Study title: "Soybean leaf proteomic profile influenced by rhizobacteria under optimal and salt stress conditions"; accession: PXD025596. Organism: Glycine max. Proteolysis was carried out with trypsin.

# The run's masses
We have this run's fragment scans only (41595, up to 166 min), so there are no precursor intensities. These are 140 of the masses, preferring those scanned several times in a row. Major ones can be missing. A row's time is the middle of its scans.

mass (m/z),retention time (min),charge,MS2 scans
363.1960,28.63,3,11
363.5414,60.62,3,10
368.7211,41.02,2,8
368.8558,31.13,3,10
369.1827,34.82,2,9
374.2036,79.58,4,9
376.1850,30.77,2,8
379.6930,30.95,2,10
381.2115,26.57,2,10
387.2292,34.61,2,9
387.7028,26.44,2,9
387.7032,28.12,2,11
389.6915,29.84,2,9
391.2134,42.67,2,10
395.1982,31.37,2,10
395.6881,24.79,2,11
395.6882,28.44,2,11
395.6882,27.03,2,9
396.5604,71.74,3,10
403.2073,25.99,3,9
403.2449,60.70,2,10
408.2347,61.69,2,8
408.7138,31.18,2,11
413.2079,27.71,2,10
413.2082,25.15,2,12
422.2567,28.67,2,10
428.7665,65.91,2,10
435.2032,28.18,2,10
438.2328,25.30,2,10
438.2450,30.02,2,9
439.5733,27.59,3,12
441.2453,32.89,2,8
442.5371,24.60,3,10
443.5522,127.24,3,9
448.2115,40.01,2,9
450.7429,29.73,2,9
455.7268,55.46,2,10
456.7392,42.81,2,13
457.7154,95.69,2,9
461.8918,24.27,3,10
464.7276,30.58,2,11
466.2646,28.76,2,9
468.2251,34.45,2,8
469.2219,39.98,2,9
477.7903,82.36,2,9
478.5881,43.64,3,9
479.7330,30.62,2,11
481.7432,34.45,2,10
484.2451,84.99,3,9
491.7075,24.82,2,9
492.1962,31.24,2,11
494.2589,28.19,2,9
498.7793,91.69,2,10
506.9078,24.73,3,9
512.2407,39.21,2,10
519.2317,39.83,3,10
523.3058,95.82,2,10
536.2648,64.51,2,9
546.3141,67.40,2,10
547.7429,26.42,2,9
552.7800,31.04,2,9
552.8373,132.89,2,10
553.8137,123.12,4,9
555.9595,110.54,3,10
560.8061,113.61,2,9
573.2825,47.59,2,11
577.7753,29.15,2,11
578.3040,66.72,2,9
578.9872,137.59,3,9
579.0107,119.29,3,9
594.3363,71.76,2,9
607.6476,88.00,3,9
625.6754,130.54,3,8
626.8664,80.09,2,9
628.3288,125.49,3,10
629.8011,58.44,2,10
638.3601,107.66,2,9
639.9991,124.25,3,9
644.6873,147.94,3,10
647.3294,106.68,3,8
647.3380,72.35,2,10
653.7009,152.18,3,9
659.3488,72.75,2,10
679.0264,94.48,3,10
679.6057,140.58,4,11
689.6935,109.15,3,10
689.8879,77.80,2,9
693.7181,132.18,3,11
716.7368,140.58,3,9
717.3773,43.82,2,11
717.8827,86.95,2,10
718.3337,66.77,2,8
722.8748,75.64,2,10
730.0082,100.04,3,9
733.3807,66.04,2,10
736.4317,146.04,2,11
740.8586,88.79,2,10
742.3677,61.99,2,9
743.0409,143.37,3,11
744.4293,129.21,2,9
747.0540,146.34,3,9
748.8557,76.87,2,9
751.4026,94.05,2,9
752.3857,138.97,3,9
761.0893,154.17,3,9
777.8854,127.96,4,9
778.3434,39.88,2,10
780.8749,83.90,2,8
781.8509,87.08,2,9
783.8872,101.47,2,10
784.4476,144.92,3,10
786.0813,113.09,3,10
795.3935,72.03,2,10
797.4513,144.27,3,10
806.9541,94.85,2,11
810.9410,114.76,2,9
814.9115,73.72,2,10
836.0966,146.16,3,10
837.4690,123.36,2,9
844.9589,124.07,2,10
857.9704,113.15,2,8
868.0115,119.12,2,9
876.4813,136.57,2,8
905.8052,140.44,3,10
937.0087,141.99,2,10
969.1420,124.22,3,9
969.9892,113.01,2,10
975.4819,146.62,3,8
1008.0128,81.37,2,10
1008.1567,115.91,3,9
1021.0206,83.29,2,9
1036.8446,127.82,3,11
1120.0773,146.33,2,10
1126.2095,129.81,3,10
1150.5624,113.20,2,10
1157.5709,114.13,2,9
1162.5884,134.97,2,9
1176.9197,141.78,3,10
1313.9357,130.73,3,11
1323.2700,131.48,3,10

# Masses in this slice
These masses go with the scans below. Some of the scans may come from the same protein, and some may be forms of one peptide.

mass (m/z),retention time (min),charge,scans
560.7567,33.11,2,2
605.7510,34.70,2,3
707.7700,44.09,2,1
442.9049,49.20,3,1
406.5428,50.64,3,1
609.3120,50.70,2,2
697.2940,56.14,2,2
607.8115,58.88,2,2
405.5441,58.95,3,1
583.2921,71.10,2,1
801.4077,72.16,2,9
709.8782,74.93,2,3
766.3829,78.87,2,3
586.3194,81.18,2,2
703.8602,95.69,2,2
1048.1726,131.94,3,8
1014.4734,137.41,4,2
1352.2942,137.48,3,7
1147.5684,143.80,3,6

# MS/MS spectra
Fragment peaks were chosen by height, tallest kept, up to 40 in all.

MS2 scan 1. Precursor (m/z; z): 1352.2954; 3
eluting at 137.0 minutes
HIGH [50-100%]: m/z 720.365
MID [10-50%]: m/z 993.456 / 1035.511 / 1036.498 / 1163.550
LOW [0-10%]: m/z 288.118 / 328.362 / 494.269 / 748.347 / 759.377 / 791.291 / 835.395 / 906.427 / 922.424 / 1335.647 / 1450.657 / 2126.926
Identified fragments: y4 at 494.27, y6 +PE at 720.37, y7 +D at 835.40, y8 +A at 906.43, y9 +S at 993.46, y11 +GL at 1163.55, y13 +TA at 1335.65, y14 +D at 1450.66, b8 at 922.42, b9 +I at 1035.51, int TGE at 288.12
Suggested sequence: YLGPFSEQIPSYLTGEFPGDYGWDTAGLSADPETFAR - high, 90%
Protein: Chlorophyll a-b binding protein, chloroplastic (LOC100793702, C6T8R7)

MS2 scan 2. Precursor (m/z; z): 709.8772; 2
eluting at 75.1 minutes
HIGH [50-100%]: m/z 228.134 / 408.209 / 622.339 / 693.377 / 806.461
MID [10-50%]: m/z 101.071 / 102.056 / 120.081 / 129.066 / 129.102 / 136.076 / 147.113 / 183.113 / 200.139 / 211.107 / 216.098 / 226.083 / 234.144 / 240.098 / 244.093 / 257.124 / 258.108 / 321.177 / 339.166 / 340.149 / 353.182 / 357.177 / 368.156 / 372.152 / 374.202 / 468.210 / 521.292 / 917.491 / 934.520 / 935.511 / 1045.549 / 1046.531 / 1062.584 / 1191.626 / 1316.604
Identified fragments: y1 +K at 147.11, y2 +S at 234.14, y3 +S at 321.18, y4 +S at 408.21, y5 +L at 521.29, y6 +T at 622.34, y7 +A at 693.38, y8 +L at 806.46, y9 +Q at 934.52, y10 +Q at 1062.58, y11 +E at 1191.63, b2 +LN at 228.13, b3 +E at 357.18, y1-18 at 129.10, y9-17 at 917.49, y10-17 at 1045.55, b2-17 at 211.11, b3-18 at 339.17, b3-17 at 340.15, b4-17 at 468.21, a2 at 200.14, int NE-28 at 216.10, int NE-18 at 226.08, int EQ-18 at 240.10, int NE at 244.09, int QQ at 257.12, int EQ at 258.11, int NEQ at 372.15, imm(Q) at 101.07, imm(E) at 102.06
Suggested sequence: LNEQQLATLSSSK - very high, 99%
Protein: peptidylprolyl isomerase (LOC100812597, I1M6M4)

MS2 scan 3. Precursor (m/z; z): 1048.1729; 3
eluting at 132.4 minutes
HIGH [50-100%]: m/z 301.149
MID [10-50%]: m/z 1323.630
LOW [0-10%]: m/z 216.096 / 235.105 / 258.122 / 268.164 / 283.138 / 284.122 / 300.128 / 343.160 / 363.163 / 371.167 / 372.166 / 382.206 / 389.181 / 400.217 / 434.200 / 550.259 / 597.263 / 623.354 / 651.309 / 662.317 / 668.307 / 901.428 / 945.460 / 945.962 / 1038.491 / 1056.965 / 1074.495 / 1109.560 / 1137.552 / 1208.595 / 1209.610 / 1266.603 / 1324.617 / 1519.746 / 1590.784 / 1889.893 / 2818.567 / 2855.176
Identified fragments: y3 +PGQ at 301.15, y4 +V at 400.22, y12 at 1324.62, b3 +GPI at 268.16, b6 +QNL at 623.35, b8 +YD at 901.43, b9 +H at 1038.49, b10 +V at 1137.55, b11 +A at 1208.60, b12 +D at 1323.63, b12^2+ at 662.32, b14 +PV at 1519.75, b15 +A at 1590.78, b18 +NNA at 1889.89, b18^2+ at 945.46, y3-18 at 283.14, y3-17 at 284.12, y4-18 at 382.21, int TN at 216.10, int AY at 235.11, int AW at 258.12, int ANN at 300.13, int TNF at 363.16, int ANNA at 371.17, int NAW at 372.17, int ATNF at 434.20
Suggested sequence: GPIQNLYDHVADPVANNAWAYATNFVPGQ - high, 90%
Protein: Chlorophyll a-b binding protein, chloroplastic (LOC100793702, C6T8R7)

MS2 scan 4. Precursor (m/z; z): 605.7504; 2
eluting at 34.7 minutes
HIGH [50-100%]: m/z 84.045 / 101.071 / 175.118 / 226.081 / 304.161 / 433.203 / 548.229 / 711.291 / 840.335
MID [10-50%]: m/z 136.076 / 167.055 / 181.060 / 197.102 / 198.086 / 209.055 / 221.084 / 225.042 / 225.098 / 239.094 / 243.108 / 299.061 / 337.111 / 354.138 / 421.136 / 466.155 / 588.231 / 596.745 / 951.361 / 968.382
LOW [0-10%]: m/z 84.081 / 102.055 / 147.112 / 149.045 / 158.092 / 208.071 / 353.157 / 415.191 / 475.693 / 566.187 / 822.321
Identified fragments: y1 +R at 175.12, y2 +E at 304.16, y3 +E at 433.20, y4 +D at 548.23, y5 +Y at 711.29, y6 +E at 840.34, b2 +QN at 243.11, y1-17 at 158.09, y3-18 at 415.19, y6-18 at 822.32, y7-17 at 951.36, y7-18^2+ at 475.69, b2-18 at 225.10, b2-17 at 226.08, b3-18 at 353.16, b3-17 at 354.14, a1 at 101.07, precursor-18^2+ at 596.75, imm(E-18) at 84.05, imm(E) at 102.06, imm(Y) at 136.08
Suggested sequence: QNQEYDEER - very high, 99%
Protein: peptidylprolyl isomerase (LOC100812597, I1M6M4)

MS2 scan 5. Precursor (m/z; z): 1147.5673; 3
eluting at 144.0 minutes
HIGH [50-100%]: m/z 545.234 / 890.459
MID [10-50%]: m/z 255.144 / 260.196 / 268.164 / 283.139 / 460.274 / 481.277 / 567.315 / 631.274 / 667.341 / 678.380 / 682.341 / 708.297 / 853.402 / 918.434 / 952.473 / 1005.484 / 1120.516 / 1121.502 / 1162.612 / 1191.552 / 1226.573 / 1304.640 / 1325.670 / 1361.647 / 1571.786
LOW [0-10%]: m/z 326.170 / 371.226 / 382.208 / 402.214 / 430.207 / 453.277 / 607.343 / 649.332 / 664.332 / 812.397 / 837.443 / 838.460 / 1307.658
Identified fragments: y2 +LK at 260.20, y4 +AE at 460.27, y5 +F at 607.34, y6 +A at 678.38, y8 +PD at 890.46, y9 +D at 1005.48, y10 +D at 1120.52, y11 +A at 1191.55, y12 +L at 1304.64, y13 +G at 1361.65, y15 +PL at 1571.79, b6 at 481.28, b8 +GE at 667.34, b10 +GL at 837.44, b11 +D at 952.47, b13 +PI at 1162.61, b14 +Y at 1325.67, y3-18 at 371.23, b8-18 at 649.33, b14-18 at 1307.66, int GPL at 268.16, int PGGA at 283.14, int LDP at 326.17, int PGGAF at 430.21, int PGGAFD at 545.23, int PLGEGL at 567.32, int PDAFAE at 631.27
Suggested sequence: VGGGPLGEGLDPIYPGGAFDPLGLADDPDAFAELK - very high, 99%
Protein: Chlorophyll a-b binding protein, chloroplastic (LOC100793702, C6T8R7)

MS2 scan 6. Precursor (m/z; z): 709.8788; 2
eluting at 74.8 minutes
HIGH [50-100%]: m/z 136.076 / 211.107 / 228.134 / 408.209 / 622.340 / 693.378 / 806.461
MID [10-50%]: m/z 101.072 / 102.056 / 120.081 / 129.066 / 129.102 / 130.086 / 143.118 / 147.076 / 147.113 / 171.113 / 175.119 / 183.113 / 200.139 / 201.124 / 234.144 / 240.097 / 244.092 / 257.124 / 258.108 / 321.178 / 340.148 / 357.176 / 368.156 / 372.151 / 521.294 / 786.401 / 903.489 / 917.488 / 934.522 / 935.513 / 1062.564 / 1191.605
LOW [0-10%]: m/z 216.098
The same precursor as scan 2 and at about the same time. The peaks in common include that scan's y4, y5, y6, y7, y8, y9, y10 and y11.
Identified fragments: y1 +K at 147.11, y2 +S at 234.14, y3 +S at 321.18, y4 +S at 408.21, y5 +L at 521.29, y6 +T at 622.34, y7 +A at 693.38, y8 +L at 806.46, y9 +Q at 934.52, y10 +Q at 1062.56, y11 +E at 1191.61, b2 +LN at 228.13, b3 +E at 357.18, y1-18 at 129.10, y1-17 at 130.09, y9-17 at 917.49, b2-17 at 211.11, b3-17 at 340.15, a2 at 200.14, int LS-18 at 183.11, int LS at 201.12, int NE-28 at 216.10, int EQ-18 at 240.10, int NE at 244.09, int QQ at 257.12, int EQ at 258.11, int NEQ at 372.15, imm(Q) at 101.07, imm(E) at 102.06
Suggested sequence: LNEQQLATLSSSK - very high, 99%
Protein: peptidylprolyl isomerase (LOC100812597, I1M6M4)

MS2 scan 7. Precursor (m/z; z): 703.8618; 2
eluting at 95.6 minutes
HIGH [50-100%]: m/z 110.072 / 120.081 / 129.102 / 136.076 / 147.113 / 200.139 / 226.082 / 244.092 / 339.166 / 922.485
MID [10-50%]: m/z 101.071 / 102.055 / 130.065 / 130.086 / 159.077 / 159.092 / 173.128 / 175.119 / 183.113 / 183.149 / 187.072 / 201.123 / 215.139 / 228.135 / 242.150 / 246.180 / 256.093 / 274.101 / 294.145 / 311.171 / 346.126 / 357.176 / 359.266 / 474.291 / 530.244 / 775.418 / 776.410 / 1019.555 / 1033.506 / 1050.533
Identified fragments: y1 +K at 147.11, y2 +V at 246.18, y3 +L at 359.27, y4 +D at 474.29, y7 +ATE at 775.42, y8 +F at 922.49, b2 +EN at 244.09, b3 +L at 357.18, y1-18 at 129.10, y1-17 at 130.09, b2-18 at 226.08, b3-18 at 339.17, a1 at 102.06, int NL-28 at 200.14, int NL at 228.14, int LQ at 242.15, int TED at 346.13, imm(Q) at 101.07, imm(F) at 120.08
Suggested sequence: ENLQFATEDLVK - very high, 99%
Protein: peptidylprolyl isomerase (LOC100812597, I1M6M4)

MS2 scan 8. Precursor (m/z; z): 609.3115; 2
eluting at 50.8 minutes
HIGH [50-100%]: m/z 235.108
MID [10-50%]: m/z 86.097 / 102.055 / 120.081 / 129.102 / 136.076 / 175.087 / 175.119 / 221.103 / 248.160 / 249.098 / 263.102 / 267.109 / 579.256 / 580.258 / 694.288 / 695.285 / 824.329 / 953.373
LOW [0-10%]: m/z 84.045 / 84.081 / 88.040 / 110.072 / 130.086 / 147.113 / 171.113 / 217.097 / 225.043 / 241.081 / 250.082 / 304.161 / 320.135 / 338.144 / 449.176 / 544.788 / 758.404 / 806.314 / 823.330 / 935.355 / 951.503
Identified fragments: y1 +K at 147.11, y2 +T at 248.16, y8 at 951.50, y9^2+ +H at 544.79, b2 +EH at 267.11, b3 +A at 338.14, y1-18 at 129.10, y1-17 at 130.09, b2-18 at 249.10, b3-18 at 320.14, b4-18 at 449.18, a1 at 102.06, imm(E-18) at 84.05, imm(K-17) at 84.08, imm(L/I) at 86.10, imm(H) at 110.07, imm(Y) at 136.08
Suggested sequence: EHAEVQYITK - very high, 99%
Protein: peptidylprolyl isomerase (LOC100812597, I1M6M4)

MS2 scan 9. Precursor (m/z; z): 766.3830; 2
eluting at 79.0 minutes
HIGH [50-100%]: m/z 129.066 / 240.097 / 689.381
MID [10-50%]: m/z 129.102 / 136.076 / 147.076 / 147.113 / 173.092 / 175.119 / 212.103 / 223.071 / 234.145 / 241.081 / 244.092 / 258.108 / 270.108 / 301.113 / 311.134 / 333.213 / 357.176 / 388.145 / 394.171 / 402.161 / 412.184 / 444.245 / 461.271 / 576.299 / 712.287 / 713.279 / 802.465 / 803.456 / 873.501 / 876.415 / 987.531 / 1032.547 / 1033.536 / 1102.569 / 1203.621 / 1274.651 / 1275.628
Identified fragments: y1 +K at 147.11, y2 +S at 234.15, y3 +V at 333.21, y4 +Q at 461.27, y5 +D at 576.30, y6 +L at 689.38, y7 +I at 802.47, y8 +A at 873.50, y10 +DN at 1102.57, y11 +T at 1203.62, y12 +A at 1274.65, b2 +EQ at 258.11, y1-18 at 129.10, y4-17 at 444.25, b2-18 at 240.10, b2-17 at 241.08, b3-18 at 311.13, b4-18 at 412.18, b7-18 at 712.29, b7-17 at 713.28, int AT at 173.09, int DQ at 244.09, int DNA at 301.11, int LDQ at 357.18, int ATDN at 402.16
Suggested sequence: EQATDNAILDQVSK - very high, 99%
Protein: peptidylprolyl isomerase (LOC100812597, I1M6M4)

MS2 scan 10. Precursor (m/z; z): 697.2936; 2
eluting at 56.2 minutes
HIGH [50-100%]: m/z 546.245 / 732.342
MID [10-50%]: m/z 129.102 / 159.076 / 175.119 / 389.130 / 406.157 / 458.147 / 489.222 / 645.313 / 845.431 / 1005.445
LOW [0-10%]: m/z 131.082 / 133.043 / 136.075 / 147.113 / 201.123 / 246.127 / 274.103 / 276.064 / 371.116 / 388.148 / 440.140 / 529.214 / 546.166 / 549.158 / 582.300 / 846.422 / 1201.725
Identified fragments: y1 +R at 175.12, y4 +PGC(+57.02) at 489.22, y5 +G at 546.25, y6 +V at 645.31, y7 +S at 732.34, y8 +I at 845.43, b2 +TG at 159.08, b3 +D at 274.10, b4 +D at 389.13, b5 +C(+57.02) at 549.16, y5-17 at 529.21, b4-18 at 371.12, a2 at 131.08, int IS at 201.12, int DC(+57.02) at 276.06, imm(C(cam)) at 133.04
Suggested sequence: TGDDC(+57.02)ISVGPGC(+57.02)R - very high, 99%
Protein: Polygalacturonase (LOC100785701, I1MG08)

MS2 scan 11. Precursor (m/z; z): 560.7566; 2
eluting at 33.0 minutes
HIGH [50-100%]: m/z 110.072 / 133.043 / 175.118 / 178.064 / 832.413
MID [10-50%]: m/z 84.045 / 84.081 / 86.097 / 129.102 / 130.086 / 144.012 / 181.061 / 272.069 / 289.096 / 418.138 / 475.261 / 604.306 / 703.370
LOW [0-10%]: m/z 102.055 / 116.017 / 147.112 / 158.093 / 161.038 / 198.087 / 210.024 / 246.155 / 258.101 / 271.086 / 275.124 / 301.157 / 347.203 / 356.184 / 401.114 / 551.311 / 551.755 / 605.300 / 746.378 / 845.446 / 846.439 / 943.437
Identified fragments: y1 +R at 175.12, y2 +A at 246.16, y3 +T at 347.20, y4 +Q at 475.26, y5 +E at 604.31, y6 +V at 703.37, y7 +E at 832.41, b2 +C(+57.02)Q at 289.10, b3 +E at 418.14, y1-17 at 158.09, y8-17 at 943.44, b2-18 at 271.09, b2-17 at 272.07, b3-17 at 401.11, a1 at 133.04, precursor-18^2+ at 551.76, imm(E-18) at 84.05, imm(E) at 102.06
Suggested sequence: C(+57.02)QEVEQTAR - very high, 99%
Protein: peptidylprolyl isomerase (LOC100812597, I1M6M4)

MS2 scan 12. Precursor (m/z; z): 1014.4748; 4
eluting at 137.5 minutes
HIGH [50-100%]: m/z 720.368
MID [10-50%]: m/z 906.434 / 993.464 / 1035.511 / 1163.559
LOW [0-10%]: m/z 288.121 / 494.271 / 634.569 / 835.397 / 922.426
Same neutral mass as scan 1, in a different charge state and at about the same time. Recurring here: that scan's b8, b9, y4, y6, y7, y8, y9 and y11.
Identified fragments: y4 at 494.27, y6 +PE at 720.37, y7 +D at 835.40, y8 +A at 906.43, y9 +S at 993.46, y11 +GL at 1163.56, b8 at 922.43, b9 +I at 1035.51, int TGE at 288.12
Suggested sequence: YLGPFSEQIPSYLTGEFPGDYGWDTAGLSADPETFAR - low, 60%
Protein: Chlorophyll a-b binding protein, chloroplastic (LOC100793702, C6T8R7), if the peptide is right

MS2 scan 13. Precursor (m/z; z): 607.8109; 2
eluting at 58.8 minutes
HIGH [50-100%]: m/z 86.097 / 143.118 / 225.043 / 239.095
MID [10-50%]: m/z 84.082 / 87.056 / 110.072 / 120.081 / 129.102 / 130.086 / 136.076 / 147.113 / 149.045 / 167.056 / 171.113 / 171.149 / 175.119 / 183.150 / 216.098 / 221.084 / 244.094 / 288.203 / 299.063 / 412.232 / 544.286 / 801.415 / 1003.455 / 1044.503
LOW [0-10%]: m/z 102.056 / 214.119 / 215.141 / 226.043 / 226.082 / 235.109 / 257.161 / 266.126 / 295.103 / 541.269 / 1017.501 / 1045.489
Identified fragments: y1 +K at 147.11, y3 +HQ at 412.23, y4 +E at 541.27, y6 +FL at 801.42, y8 +NE at 1044.50, b2 +AV at 171.11, y1-18 at 129.10, y1-17 at 130.09, a2 at 143.12, a3 at 257.16, imm(K-17) at 84.08, imm(L/I) at 86.10, imm(N) at 87.06, imm(E) at 102.06, imm(H) at 110.07, imm(F) at 120.08
Suggested sequence: AVNEFLEHQK - very high, 99%
Protein: peptidylprolyl isomerase (LOC100812597, I1M6M4)

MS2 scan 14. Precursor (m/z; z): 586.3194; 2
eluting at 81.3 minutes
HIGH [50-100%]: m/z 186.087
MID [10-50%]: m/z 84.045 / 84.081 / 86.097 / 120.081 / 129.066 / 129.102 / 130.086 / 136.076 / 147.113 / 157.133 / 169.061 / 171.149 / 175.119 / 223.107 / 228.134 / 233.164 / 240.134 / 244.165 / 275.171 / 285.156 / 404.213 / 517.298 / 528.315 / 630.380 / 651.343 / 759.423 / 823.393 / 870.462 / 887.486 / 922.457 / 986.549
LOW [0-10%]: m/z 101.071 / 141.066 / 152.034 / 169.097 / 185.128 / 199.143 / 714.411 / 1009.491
Identified fragments: y1 +K at 147.11, y3 +GA at 275.17, y4 +E at 404.21, y5 +L at 517.30, y6 +I at 630.38, y7 +E at 759.42, y8 +Q at 887.49, y9 +V at 986.55, b2 +GQ at 186.09, b3 +V at 285.16, y1-18 at 129.10, y1-17 at 130.09, y8-17 at 870.46, b2-17 at 169.06, int GA at 129.07, int QV at 228.13, imm(E-18) at 84.05, imm(K-17) at 84.08, imm(L/I) at 86.10, imm(Q) at 101.07
Suggested sequence: GQVQEILEGAK - very high, 99%
Protein: peptidylprolyl isomerase (LOC100812597, I1M6M4)

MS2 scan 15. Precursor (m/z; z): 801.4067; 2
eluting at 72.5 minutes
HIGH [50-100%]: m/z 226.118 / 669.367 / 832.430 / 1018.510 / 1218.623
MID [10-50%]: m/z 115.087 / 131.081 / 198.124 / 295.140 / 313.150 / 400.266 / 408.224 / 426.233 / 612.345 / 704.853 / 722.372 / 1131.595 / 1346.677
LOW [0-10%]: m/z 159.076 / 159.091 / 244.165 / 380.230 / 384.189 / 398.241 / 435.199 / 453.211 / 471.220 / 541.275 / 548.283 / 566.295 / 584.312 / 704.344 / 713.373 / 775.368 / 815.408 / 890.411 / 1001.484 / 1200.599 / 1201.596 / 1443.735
Identified fragments: y2 +PK at 244.17, y3 +R at 400.27, y5 +PD at 612.35, y6 +G at 669.37, y7 +Y at 832.43, y8 +W at 1018.51, y9 +I at 1131.60, y9^2+ at 566.30, y10 +S at 1218.62, y11 +Q at 1346.68, y12 +P at 1443.74, y12^2+ at 722.37, b2 +SA at 159.08, b4 +PQ at 384.19, b5 +S at 471.22, y7-17 at 815.41, y8-17 at 1001.48, y10-17 at 1201.60, y12-18^2+ at 713.37, b5-18 at 453.21, a2 at 131.08, int PQ-28 at 198.12, int PQ at 226.12, int PQS-18 at 295.14, int PQS at 313.15, int PQSI at 426.23, imm(W) at 159.09
Suggested sequence: SAPQSIWYGPDRPK - very high, 99%
Protein: Chlorophyll a-b binding protein, chloroplastic (LOC100793702, C6T8R7)

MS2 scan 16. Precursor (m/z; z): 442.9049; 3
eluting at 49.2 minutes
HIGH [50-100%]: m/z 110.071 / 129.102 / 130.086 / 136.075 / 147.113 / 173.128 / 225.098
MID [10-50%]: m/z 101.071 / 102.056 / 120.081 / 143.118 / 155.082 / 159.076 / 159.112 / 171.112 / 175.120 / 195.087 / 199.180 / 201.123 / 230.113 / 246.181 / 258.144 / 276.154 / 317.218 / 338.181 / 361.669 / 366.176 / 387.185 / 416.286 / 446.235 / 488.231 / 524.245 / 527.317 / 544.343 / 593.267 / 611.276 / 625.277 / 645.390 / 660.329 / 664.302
Identified fragments: y1 +K at 147.11, y2 +V at 246.18, y3 +A at 317.22, y3^2+ at 159.11, y4 +V at 416.29, y5 +Q at 544.34, y6 +T at 645.39, b3 +DIH at 366.18, b5 +GT at 524.25, b6 +S at 611.28, y1-18 at 129.10, y1-17 at 130.09, y5-17 at 527.32, b6-18 at 593.27, b7-18 at 664.30, a2 at 201.12, a3 at 338.18, int VA-28 at 143.12, int GT at 159.08, int VA at 171.11, int HG at 195.09, int TQ at 230.11, imm(Q) at 101.07, imm(H) at 110.07
Suggested sequence: DIHGTSATQVAVK - very high, 99%
Protein: Polygalacturonase (LOC100785701, I1MG08)

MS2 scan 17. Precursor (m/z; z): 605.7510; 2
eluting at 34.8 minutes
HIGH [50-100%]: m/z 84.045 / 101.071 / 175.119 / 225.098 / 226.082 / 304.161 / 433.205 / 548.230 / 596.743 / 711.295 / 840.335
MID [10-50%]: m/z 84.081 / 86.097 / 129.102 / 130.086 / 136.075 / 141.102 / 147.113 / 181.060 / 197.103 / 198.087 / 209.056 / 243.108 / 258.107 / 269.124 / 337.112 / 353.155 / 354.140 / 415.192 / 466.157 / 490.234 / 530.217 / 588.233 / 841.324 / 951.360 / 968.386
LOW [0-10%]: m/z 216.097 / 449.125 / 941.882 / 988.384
Same precursor as scan 4 and at about the same time. Shared peaks include scan 4's b2, y1, y2, y3, y4, y5 and y6.
Identified fragments: y1 +R at 175.12, y2 +E at 304.16, y3 +E at 433.21, y4 +D at 548.23, y5 +Y at 711.30, y6 +E at 840.34, y7 +Q at 968.39, b2 +QN at 243.11, y3-18 at 415.19, y4-18 at 530.22, y7-17 at 951.36, b2-18 at 225.10, b2-17 at 226.08, b3-18 at 353.16, b3-17 at 354.14, a1 at 101.07, precursor-18^2+ at 596.74, int QE at 258.11, imm(E-18) at 84.05, imm(Y) at 136.08
Suggested sequence: QNQEYDEER - very high, 99%
Protein: peptidylprolyl isomerase (LOC100812597, I1M6M4)

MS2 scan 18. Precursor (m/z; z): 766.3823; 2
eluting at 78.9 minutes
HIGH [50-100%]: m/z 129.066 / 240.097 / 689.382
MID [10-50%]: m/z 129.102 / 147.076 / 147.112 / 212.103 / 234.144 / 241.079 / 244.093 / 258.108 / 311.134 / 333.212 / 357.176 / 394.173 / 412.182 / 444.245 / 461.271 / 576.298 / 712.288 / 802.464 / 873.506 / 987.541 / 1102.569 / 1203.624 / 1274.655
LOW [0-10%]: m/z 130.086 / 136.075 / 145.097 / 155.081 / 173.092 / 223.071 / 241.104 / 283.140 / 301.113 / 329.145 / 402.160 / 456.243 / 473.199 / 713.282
The same precursor as scan 9 and at about the same time. The peaks in common include scan 9's y4, y5, y6, y7, y8, y10, y11 and y12.
Identified fragments: y1 +K at 147.11, y2 +S at 234.14, y3 +V at 333.21, y4 +Q at 461.27, y5 +D at 576.30, y6 +L at 689.38, y7 +I at 802.46, y8 +A at 873.51, y9 +N at 987.54, y10 +D at 1102.57, y11 +T at 1203.62, y12 +A at 1274.66, b2 +EQ at 258.11, b3 +A at 329.15, y1-18 at 129.10, y1-17 at 130.09, y4-17 at 444.25, b2-18 at 240.10, b2-17 at 241.08, b3-18 at 311.13, b4-18 at 412.18, b7-18 at 712.29, int AT-28 at 145.10, int AT-18 at 155.08, int AT at 173.09, int DQ at 244.09, int DNA at 301.11, int LDQ at 357.18, int ATDN at 402.16, int LDQV at 456.24, b2-18 13C at 241.10
Suggested sequence: EQATDNAILDQVSK - very high, 99%
Protein: peptidylprolyl isomerase (LOC100812597, I1M6M4)

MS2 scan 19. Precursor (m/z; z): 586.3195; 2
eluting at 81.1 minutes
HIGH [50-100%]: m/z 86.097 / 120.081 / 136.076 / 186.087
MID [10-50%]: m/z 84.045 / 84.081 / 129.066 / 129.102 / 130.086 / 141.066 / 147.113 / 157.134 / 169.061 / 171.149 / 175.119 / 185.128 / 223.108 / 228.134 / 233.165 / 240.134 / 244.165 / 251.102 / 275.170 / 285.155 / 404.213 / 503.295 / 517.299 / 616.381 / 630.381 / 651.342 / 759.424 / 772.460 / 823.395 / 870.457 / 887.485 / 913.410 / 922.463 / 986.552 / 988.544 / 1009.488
Same precursor as scan 14 and at about the same time. Shared peaks include that scan's y1, y3, y4, y5, y6, y7, y8 and y9.
Identified fragments: y1 +K at 147.11, y3 +GA at 275.17, y4 +E at 404.21, y5 +L at 517.30, y6 +I at 630.38, y7 +E at 759.42, y8 +Q at 887.49, y9 +V at 986.55, b2 +GQ at 186.09, b3 +V at 285.16, y1-18 at 129.10, y1-17 at 130.09, y8-17 at 870.46, b2-17 at 169.06, int GA at 129.07, int QV at 228.13, imm(E-18) at 84.05, imm(K-17) at 84.08, imm(L/I) at 86.10
Suggested sequence: GQVQEILEGAK - very high, 99%
Protein: peptidylprolyl isomerase (LOC100812597, I1M6M4)

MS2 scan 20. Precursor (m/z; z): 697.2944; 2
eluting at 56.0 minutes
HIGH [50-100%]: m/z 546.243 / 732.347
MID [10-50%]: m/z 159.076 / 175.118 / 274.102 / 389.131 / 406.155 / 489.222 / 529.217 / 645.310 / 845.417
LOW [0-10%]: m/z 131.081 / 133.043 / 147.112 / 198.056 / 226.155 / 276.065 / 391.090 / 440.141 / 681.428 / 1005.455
Same precursor as scan 10 and at about the same time. Recurring here: that scan's b3, b4, y1, y4, y5, y6, y7 and y8.
Identified fragments: y1 +R at 175.12, y4 +PGC(+57.02) at 489.22, y5 +G at 546.24, y6 +V at 645.31, y7 +S at 732.35, y8 +I at 845.42, y9 +C(+57.02) at 1005.46, b2 +TG at 159.08, b3 +D at 274.10, b4 +D at 389.13, y5-17 at 529.22, a2 at 131.08, int DC(+57.02) at 276.07, int DDC(+57.02) at 391.09, imm(C(cam)) at 133.04
Suggested sequence: TGDDC(+57.02)ISVGPGC(+57.02)R - very high, 99%
Protein: Polygalacturonase (LOC100785701, I1MG08)

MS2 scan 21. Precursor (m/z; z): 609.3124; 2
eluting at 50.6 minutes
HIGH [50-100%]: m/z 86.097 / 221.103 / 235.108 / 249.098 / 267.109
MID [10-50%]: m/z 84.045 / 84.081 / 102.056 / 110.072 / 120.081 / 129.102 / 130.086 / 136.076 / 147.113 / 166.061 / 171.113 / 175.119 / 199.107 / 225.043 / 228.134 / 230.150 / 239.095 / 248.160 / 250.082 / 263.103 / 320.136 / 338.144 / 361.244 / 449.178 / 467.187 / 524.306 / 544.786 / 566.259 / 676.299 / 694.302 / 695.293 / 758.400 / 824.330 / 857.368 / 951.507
Same precursor as scan 8 and at about the same time. Recurring here: scan 8's b2, b3, y1, y2, y8 and y9^2+.
Identified fragments: y1 +K at 147.11, y2 +T at 248.16, y3 +I at 361.24, y4 +Y at 524.31, y8 at 951.51, y9^2+ +H at 544.79, b2 +EH at 267.11, b3 +A at 338.14, b4 +E at 467.19, b5 +V at 566.26, b6 +Q at 694.30, b7 +Y at 857.37, y1-18 at 129.10, y1-17 at 130.09, y2-18 at 230.15, b2-18 at 249.10, b3-18 at 320.14, b4-18 at 449.18, b6-18 at 676.30, a1 at 102.06, int VQ at 228.13, imm(E-18) at 84.05, imm(K-17) at 84.08, imm(L/I) at 86.10, imm(H) at 110.07, imm(Y) at 136.08
Suggested sequence: EHAEVQYITK - very high, 99%
Protein: peptidylprolyl isomerase (LOC100812597, I1M6M4)

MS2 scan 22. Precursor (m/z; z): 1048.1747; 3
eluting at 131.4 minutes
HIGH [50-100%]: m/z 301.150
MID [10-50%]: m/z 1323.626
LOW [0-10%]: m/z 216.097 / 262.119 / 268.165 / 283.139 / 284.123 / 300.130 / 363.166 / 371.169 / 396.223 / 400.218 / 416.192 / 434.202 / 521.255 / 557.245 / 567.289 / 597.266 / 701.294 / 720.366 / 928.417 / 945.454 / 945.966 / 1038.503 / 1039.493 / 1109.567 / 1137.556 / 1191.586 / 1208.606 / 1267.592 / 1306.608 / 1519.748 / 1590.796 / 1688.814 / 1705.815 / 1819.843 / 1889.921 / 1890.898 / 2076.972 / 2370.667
Same precursor as scan 3. Recurring here: that scan's b11, b12, b14, b15, b18, b18^2+, y3 and y4.
Identified fragments: y3 +PGQ at 301.15, y4 +V at 400.22, y17 at 1819.84, b3 +GPI at 268.17, b4 +Q at 396.22, b9 at 1038.50, b10 +V at 1137.56, b11 +A at 1208.61, b12 +D at 1323.63, b14 +PV at 1519.75, b15 +A at 1590.80, b18 +NNA at 1889.92, b18^2+ at 945.45, y3-18 at 283.14, y3-17 at 284.12, y16-17 at 1705.82, b11-17 at 1191.59, b12-17 at 1306.61, a10 at 1109.57, int TN at 216.10, int NF at 262.12, int ANN at 300.13, int TNF at 363.17, int ANNA at 371.17, int ATNF at 434.20, int PVANNA at 567.29
Suggested sequence: GPIQNLYDHVADPVANNAWAYATNFVPGQ - high, 90%
Protein: Chlorophyll a-b binding protein, chloroplastic (LOC100793702, C6T8R7)

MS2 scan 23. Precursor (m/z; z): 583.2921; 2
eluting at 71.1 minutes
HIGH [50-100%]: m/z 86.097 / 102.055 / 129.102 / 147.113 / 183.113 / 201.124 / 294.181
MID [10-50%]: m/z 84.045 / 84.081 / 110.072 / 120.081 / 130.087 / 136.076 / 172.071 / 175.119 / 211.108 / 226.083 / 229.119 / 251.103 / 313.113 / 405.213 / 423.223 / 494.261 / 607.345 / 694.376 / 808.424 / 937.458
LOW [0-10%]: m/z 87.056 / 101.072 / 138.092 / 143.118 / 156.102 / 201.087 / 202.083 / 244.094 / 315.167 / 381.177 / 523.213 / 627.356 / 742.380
Identified fragments: y1 +K at 147.11, y2 +F at 294.18, y3 +E at 423.22, y4 +A at 494.26, y5 +I at 607.35, y6 +S at 694.38, y7 +N at 808.42, y8 +E at 937.46, b2 +EV at 229.12, y1-18 at 129.10, y1-17 at 130.09, y3-18 at 405.21, b2-18 at 211.11, a1 at 102.06, a2 at 201.12, int AE at 201.09, int NS at 202.08, int EN-18 at 226.08, int EN at 244.09, int NSI at 315.17, imm(E-18) at 84.05, imm(K-17) at 84.08, imm(L/I) at 86.10, imm(N) at 87.06, imm(F) at 120.08
Suggested sequence: EVENSIAEFK - very high, 99%
Protein: peptidylprolyl isomerase (LOC100812597, I1M6M4)

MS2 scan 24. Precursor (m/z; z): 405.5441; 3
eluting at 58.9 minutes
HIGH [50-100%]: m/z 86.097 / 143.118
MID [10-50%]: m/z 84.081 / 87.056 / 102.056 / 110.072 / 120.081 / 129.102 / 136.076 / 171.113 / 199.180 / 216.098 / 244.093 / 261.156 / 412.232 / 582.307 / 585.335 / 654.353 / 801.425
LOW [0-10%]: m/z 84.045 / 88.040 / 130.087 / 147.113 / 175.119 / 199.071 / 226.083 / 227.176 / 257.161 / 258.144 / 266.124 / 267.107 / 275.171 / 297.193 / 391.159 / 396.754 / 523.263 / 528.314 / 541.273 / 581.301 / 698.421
Same neutral mass as scan 13, at another charge and at about the same time. Shared peaks include that scan's b2, y1, y3, y4 and y6.
Identified fragments: y1 +K at 147.11, y2 +Q at 275.17, y3 +H at 412.23, y4 +E at 541.27, y5 +L at 654.35, y6 +F at 801.43, b2 +AV at 171.11, y1-18 at 129.10, y1-17 at 130.09, y2-17 at 258.14, y4-18 at 523.26, a2 at 143.12, a3 at 257.16, int NE-28 at 216.10, int NE-18 at 226.08, int NE at 244.09, int HQ at 266.12, int EH at 267.11, int NEF at 391.16, imm(E-18) at 84.05, imm(K-17) at 84.08, imm(L/I) at 86.10, imm(N) at 87.06, imm(E) at 102.06, imm(H) at 110.07, imm(F) at 120.08
Suggested sequence: AVNEFLEHQK - very high, 99%
Protein: peptidylprolyl isomerase (LOC100812597, I1M6M4)

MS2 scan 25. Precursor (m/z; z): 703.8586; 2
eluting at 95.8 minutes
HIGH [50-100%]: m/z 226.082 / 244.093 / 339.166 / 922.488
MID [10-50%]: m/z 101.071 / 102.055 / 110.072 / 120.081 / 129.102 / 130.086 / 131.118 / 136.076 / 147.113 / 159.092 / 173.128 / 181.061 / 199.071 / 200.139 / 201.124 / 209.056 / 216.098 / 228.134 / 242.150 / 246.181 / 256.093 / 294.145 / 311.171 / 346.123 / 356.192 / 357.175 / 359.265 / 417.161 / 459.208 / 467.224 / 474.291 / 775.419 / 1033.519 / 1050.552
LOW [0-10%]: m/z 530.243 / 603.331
The same precursor as scan 7 and at about the same time. The peaks in common include scan 7's b2, b3, y1, y2, y3, y4, y7 and y8.
Identified fragments: y1 +K at 147.11, y2 +V at 246.18, y3 +L at 359.27, y4 +D at 474.29, y5 +E at 603.33, y7 +AT at 775.42, y8 +F at 922.49, y9 +Q at 1050.55, b2 +EN at 244.09, b3 +L at 357.18, y1-18 at 129.10, y1-17 at 130.09, y9-17 at 1033.52, b2-18 at 226.08, b3-18 at 339.17, b4-18 at 467.22, a1 at 102.06, a2 at 216.10, int NL-28 at 200.14, int NL at 228.13, int LQ at 242.15, int TED at 346.12, int NLQ at 356.19, int ATED at 417.16, int TEDL at 459.21, imm(Q) at 101.07, imm(F) at 120.08
Suggested sequence: ENLQFATEDLVK - very high, 99%
Protein: peptidylprolyl isomerase (LOC100812597, I1M6M4)

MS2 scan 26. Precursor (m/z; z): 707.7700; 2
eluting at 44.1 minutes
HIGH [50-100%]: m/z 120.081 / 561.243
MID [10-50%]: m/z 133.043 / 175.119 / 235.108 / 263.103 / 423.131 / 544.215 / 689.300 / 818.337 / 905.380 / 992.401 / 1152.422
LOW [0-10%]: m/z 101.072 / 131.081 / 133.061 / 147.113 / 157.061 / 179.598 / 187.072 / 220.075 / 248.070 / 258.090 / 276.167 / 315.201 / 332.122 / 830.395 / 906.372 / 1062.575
Identified fragments: y1 +R at 175.12, y4 +PC(+57.02)E at 561.24, y5 +Q at 689.30, y6 +E at 818.34, y7 +S at 905.38, y8 +S at 992.40, y9 +C(+57.02) at 1152.42, b2 +FD at 263.10, b3 +C(+57.02) at 423.13, y4-17 at 544.22, a2 at 235.11, int C(+57.02)S-28 at 220.08, int C(+57.02)S at 248.07, int PC(+57.02) at 258.09, imm(Q) at 101.07, imm(F) at 120.08, imm(C(cam)) at 133.04
Suggested sequence: FDC(+57.02)SSEQPC(+57.02)ER - very high, 99%
Protein: Polygalacturonase (LOC100785701, I1MG08)

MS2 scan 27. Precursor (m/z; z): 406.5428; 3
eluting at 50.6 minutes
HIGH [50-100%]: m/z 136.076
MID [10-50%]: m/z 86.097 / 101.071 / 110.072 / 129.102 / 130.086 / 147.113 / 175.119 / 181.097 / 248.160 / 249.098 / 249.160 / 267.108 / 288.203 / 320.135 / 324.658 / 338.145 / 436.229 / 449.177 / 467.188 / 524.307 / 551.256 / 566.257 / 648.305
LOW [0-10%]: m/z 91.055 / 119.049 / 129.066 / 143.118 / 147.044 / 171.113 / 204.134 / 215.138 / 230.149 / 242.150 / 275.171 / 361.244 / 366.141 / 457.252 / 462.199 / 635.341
The same neutral mass as scan 8, in a different charge state and at about the same time. Recurring here: scan 8's b2, b3, y1 and y2.
Identified fragments: y1 +K at 147.11, y2 +T at 248.16, y3 +I at 361.24, y4 +Y at 524.31, b2 +EH at 267.11, b3 +A at 338.15, b4 +E at 467.19, b5 +V at 566.26, y1-18 at 129.10, y1-17 at 130.09, y2-18 at 230.15, y5-17 at 635.34, b2-18 at 249.10, b3-18 at 320.14, b4-18 at 449.18, int IT at 215.14, imm(L/I) at 86.10, imm(Q) at 101.07, imm(H) at 110.07, imm(Y) at 136.08
Suggested sequence: EHAEVQYITK - very high, 99%
Protein: peptidylprolyl isomerase (LOC100812597, I1M6M4)

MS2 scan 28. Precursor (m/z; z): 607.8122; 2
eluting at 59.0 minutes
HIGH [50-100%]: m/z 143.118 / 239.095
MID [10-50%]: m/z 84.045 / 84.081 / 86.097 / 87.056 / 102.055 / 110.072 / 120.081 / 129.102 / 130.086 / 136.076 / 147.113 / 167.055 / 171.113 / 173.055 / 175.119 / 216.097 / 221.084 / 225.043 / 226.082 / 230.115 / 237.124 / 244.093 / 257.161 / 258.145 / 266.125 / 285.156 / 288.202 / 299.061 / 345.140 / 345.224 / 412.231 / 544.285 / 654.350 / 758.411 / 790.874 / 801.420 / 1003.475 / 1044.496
Same neutral mass as scan 24, at another charge and at about the same time. The peaks in common include scan 24's b2, y1, y3, y5 and y6.
Identified fragments: y1 +K at 147.11, y3 +HQ at 412.23, y5 +LE at 654.35, y6 +F at 801.42, y8 +NE at 1044.50, b2 +AV at 171.11, b3 +N at 285.16, y1-18 at 129.10, y1-17 at 130.09, y2-17 at 258.15, a2 at 143.12, a3 at 257.16, imm(E-18) at 84.05, imm(K-17) at 84.08, imm(L/I) at 86.10, imm(N) at 87.06, imm(E) at 102.06, imm(H) at 110.07, imm(F) at 120.08
Suggested sequence: AVNEFLEHQK - very high, 99%
Protein: peptidylprolyl isomerase (LOC100812597, I1M6M4)

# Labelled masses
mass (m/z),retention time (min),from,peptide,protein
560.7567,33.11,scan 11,C(+57.02)QEVEQTAR,peptidylprolyl isomerase (I1M6M4)
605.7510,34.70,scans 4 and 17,QNQEYDEER,peptidylprolyl isomerase (I1M6M4)
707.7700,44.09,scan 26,FDC(+57.02)SSEQPC(+57.02)ER,Polygalacturonase (I1MG08)
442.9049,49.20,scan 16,DIHGTSATQVAVK,Polygalacturonase (I1MG08)
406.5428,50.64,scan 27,EHAEVQYITK,peptidylprolyl isomerase (I1M6M4)
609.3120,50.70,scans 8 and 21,EHAEVQYITK,peptidylprolyl isomerase (I1M6M4)
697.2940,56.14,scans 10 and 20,TGDDC(+57.02)ISVGPGC(+57.02)R,Polygalacturonase (I1MG08)
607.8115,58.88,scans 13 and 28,AVNEFLEHQK,peptidylprolyl isomerase (I1M6M4)
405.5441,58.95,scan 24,AVNEFLEHQK,peptidylprolyl isomerase (I1M6M4)
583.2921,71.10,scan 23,EVENSIAEFK,peptidylprolyl isomerase (I1M6M4)
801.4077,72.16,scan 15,SAPQSIWYGPDRPK,"Chlorophyll a-b binding protein, chloroplastic (C6T8R7)"
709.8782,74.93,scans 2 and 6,LNEQQLATLSSSK,peptidylprolyl isomerase (I1M6M4)
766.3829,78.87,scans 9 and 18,EQATDNAILDQVSK,peptidylprolyl isomerase (I1M6M4)
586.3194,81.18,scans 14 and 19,GQVQEILEGAK,peptidylprolyl isomerase (I1M6M4)
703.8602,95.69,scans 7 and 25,ENLQFATEDLVK,peptidylprolyl isomerase (I1M6M4)
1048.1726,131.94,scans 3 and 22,GPIQNLYDHVADPVANNAWAYATNFVPGQ,"Chlorophyll a-b binding protein, chloroplastic (C6T8R7)"
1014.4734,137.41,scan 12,YLGPFSEQIPSYLTGEFPGDYGWDTAGLSADPETFAR (uncertain),"Chlorophyll a-b binding protein, chloroplastic (C6T8R7), if the peptide is right"
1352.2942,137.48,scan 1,YLGPFSEQIPSYLTGEFPGDYGWDTAGLSADPETFAR,"Chlorophyll a-b binding protein, chloroplastic (C6T8R7)"
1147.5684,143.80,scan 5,VGGGPLGEGLDPIYPGGAFDPLGLADDPDAFAELK,"Chlorophyll a-b binding protein, chloroplastic (C6T8R7)"

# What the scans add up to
- Scans 1, 3, 5, 15 and 22: 4 peptides of Chlorophyll a-b binding protein, chloroplastic (LOC100793702, C6T8R7). These scans cover residues 43-93, 176-210 and 237-265 of its 265 residues. Scan 12 may belong here too.
- Scans 2, 4, 6, 7, 8, 9, 11, 13, 14, 17, 18, 19, 21, 23, 24, 25, 27 and 28: 9 peptides of peptidylprolyl isomerase (LOC100812597, I1M6M4). These scans cover residues 389-411, 443-465, 485-506, 508-516, 519-529 and 536-545 of its 545 residues.
- Scans 10, 16, 20 and 26: 3 peptides of Polygalacturonase (LOC100785701, I1MG08). These scans cover residues 231-243 and 348-371 of its 408 residues.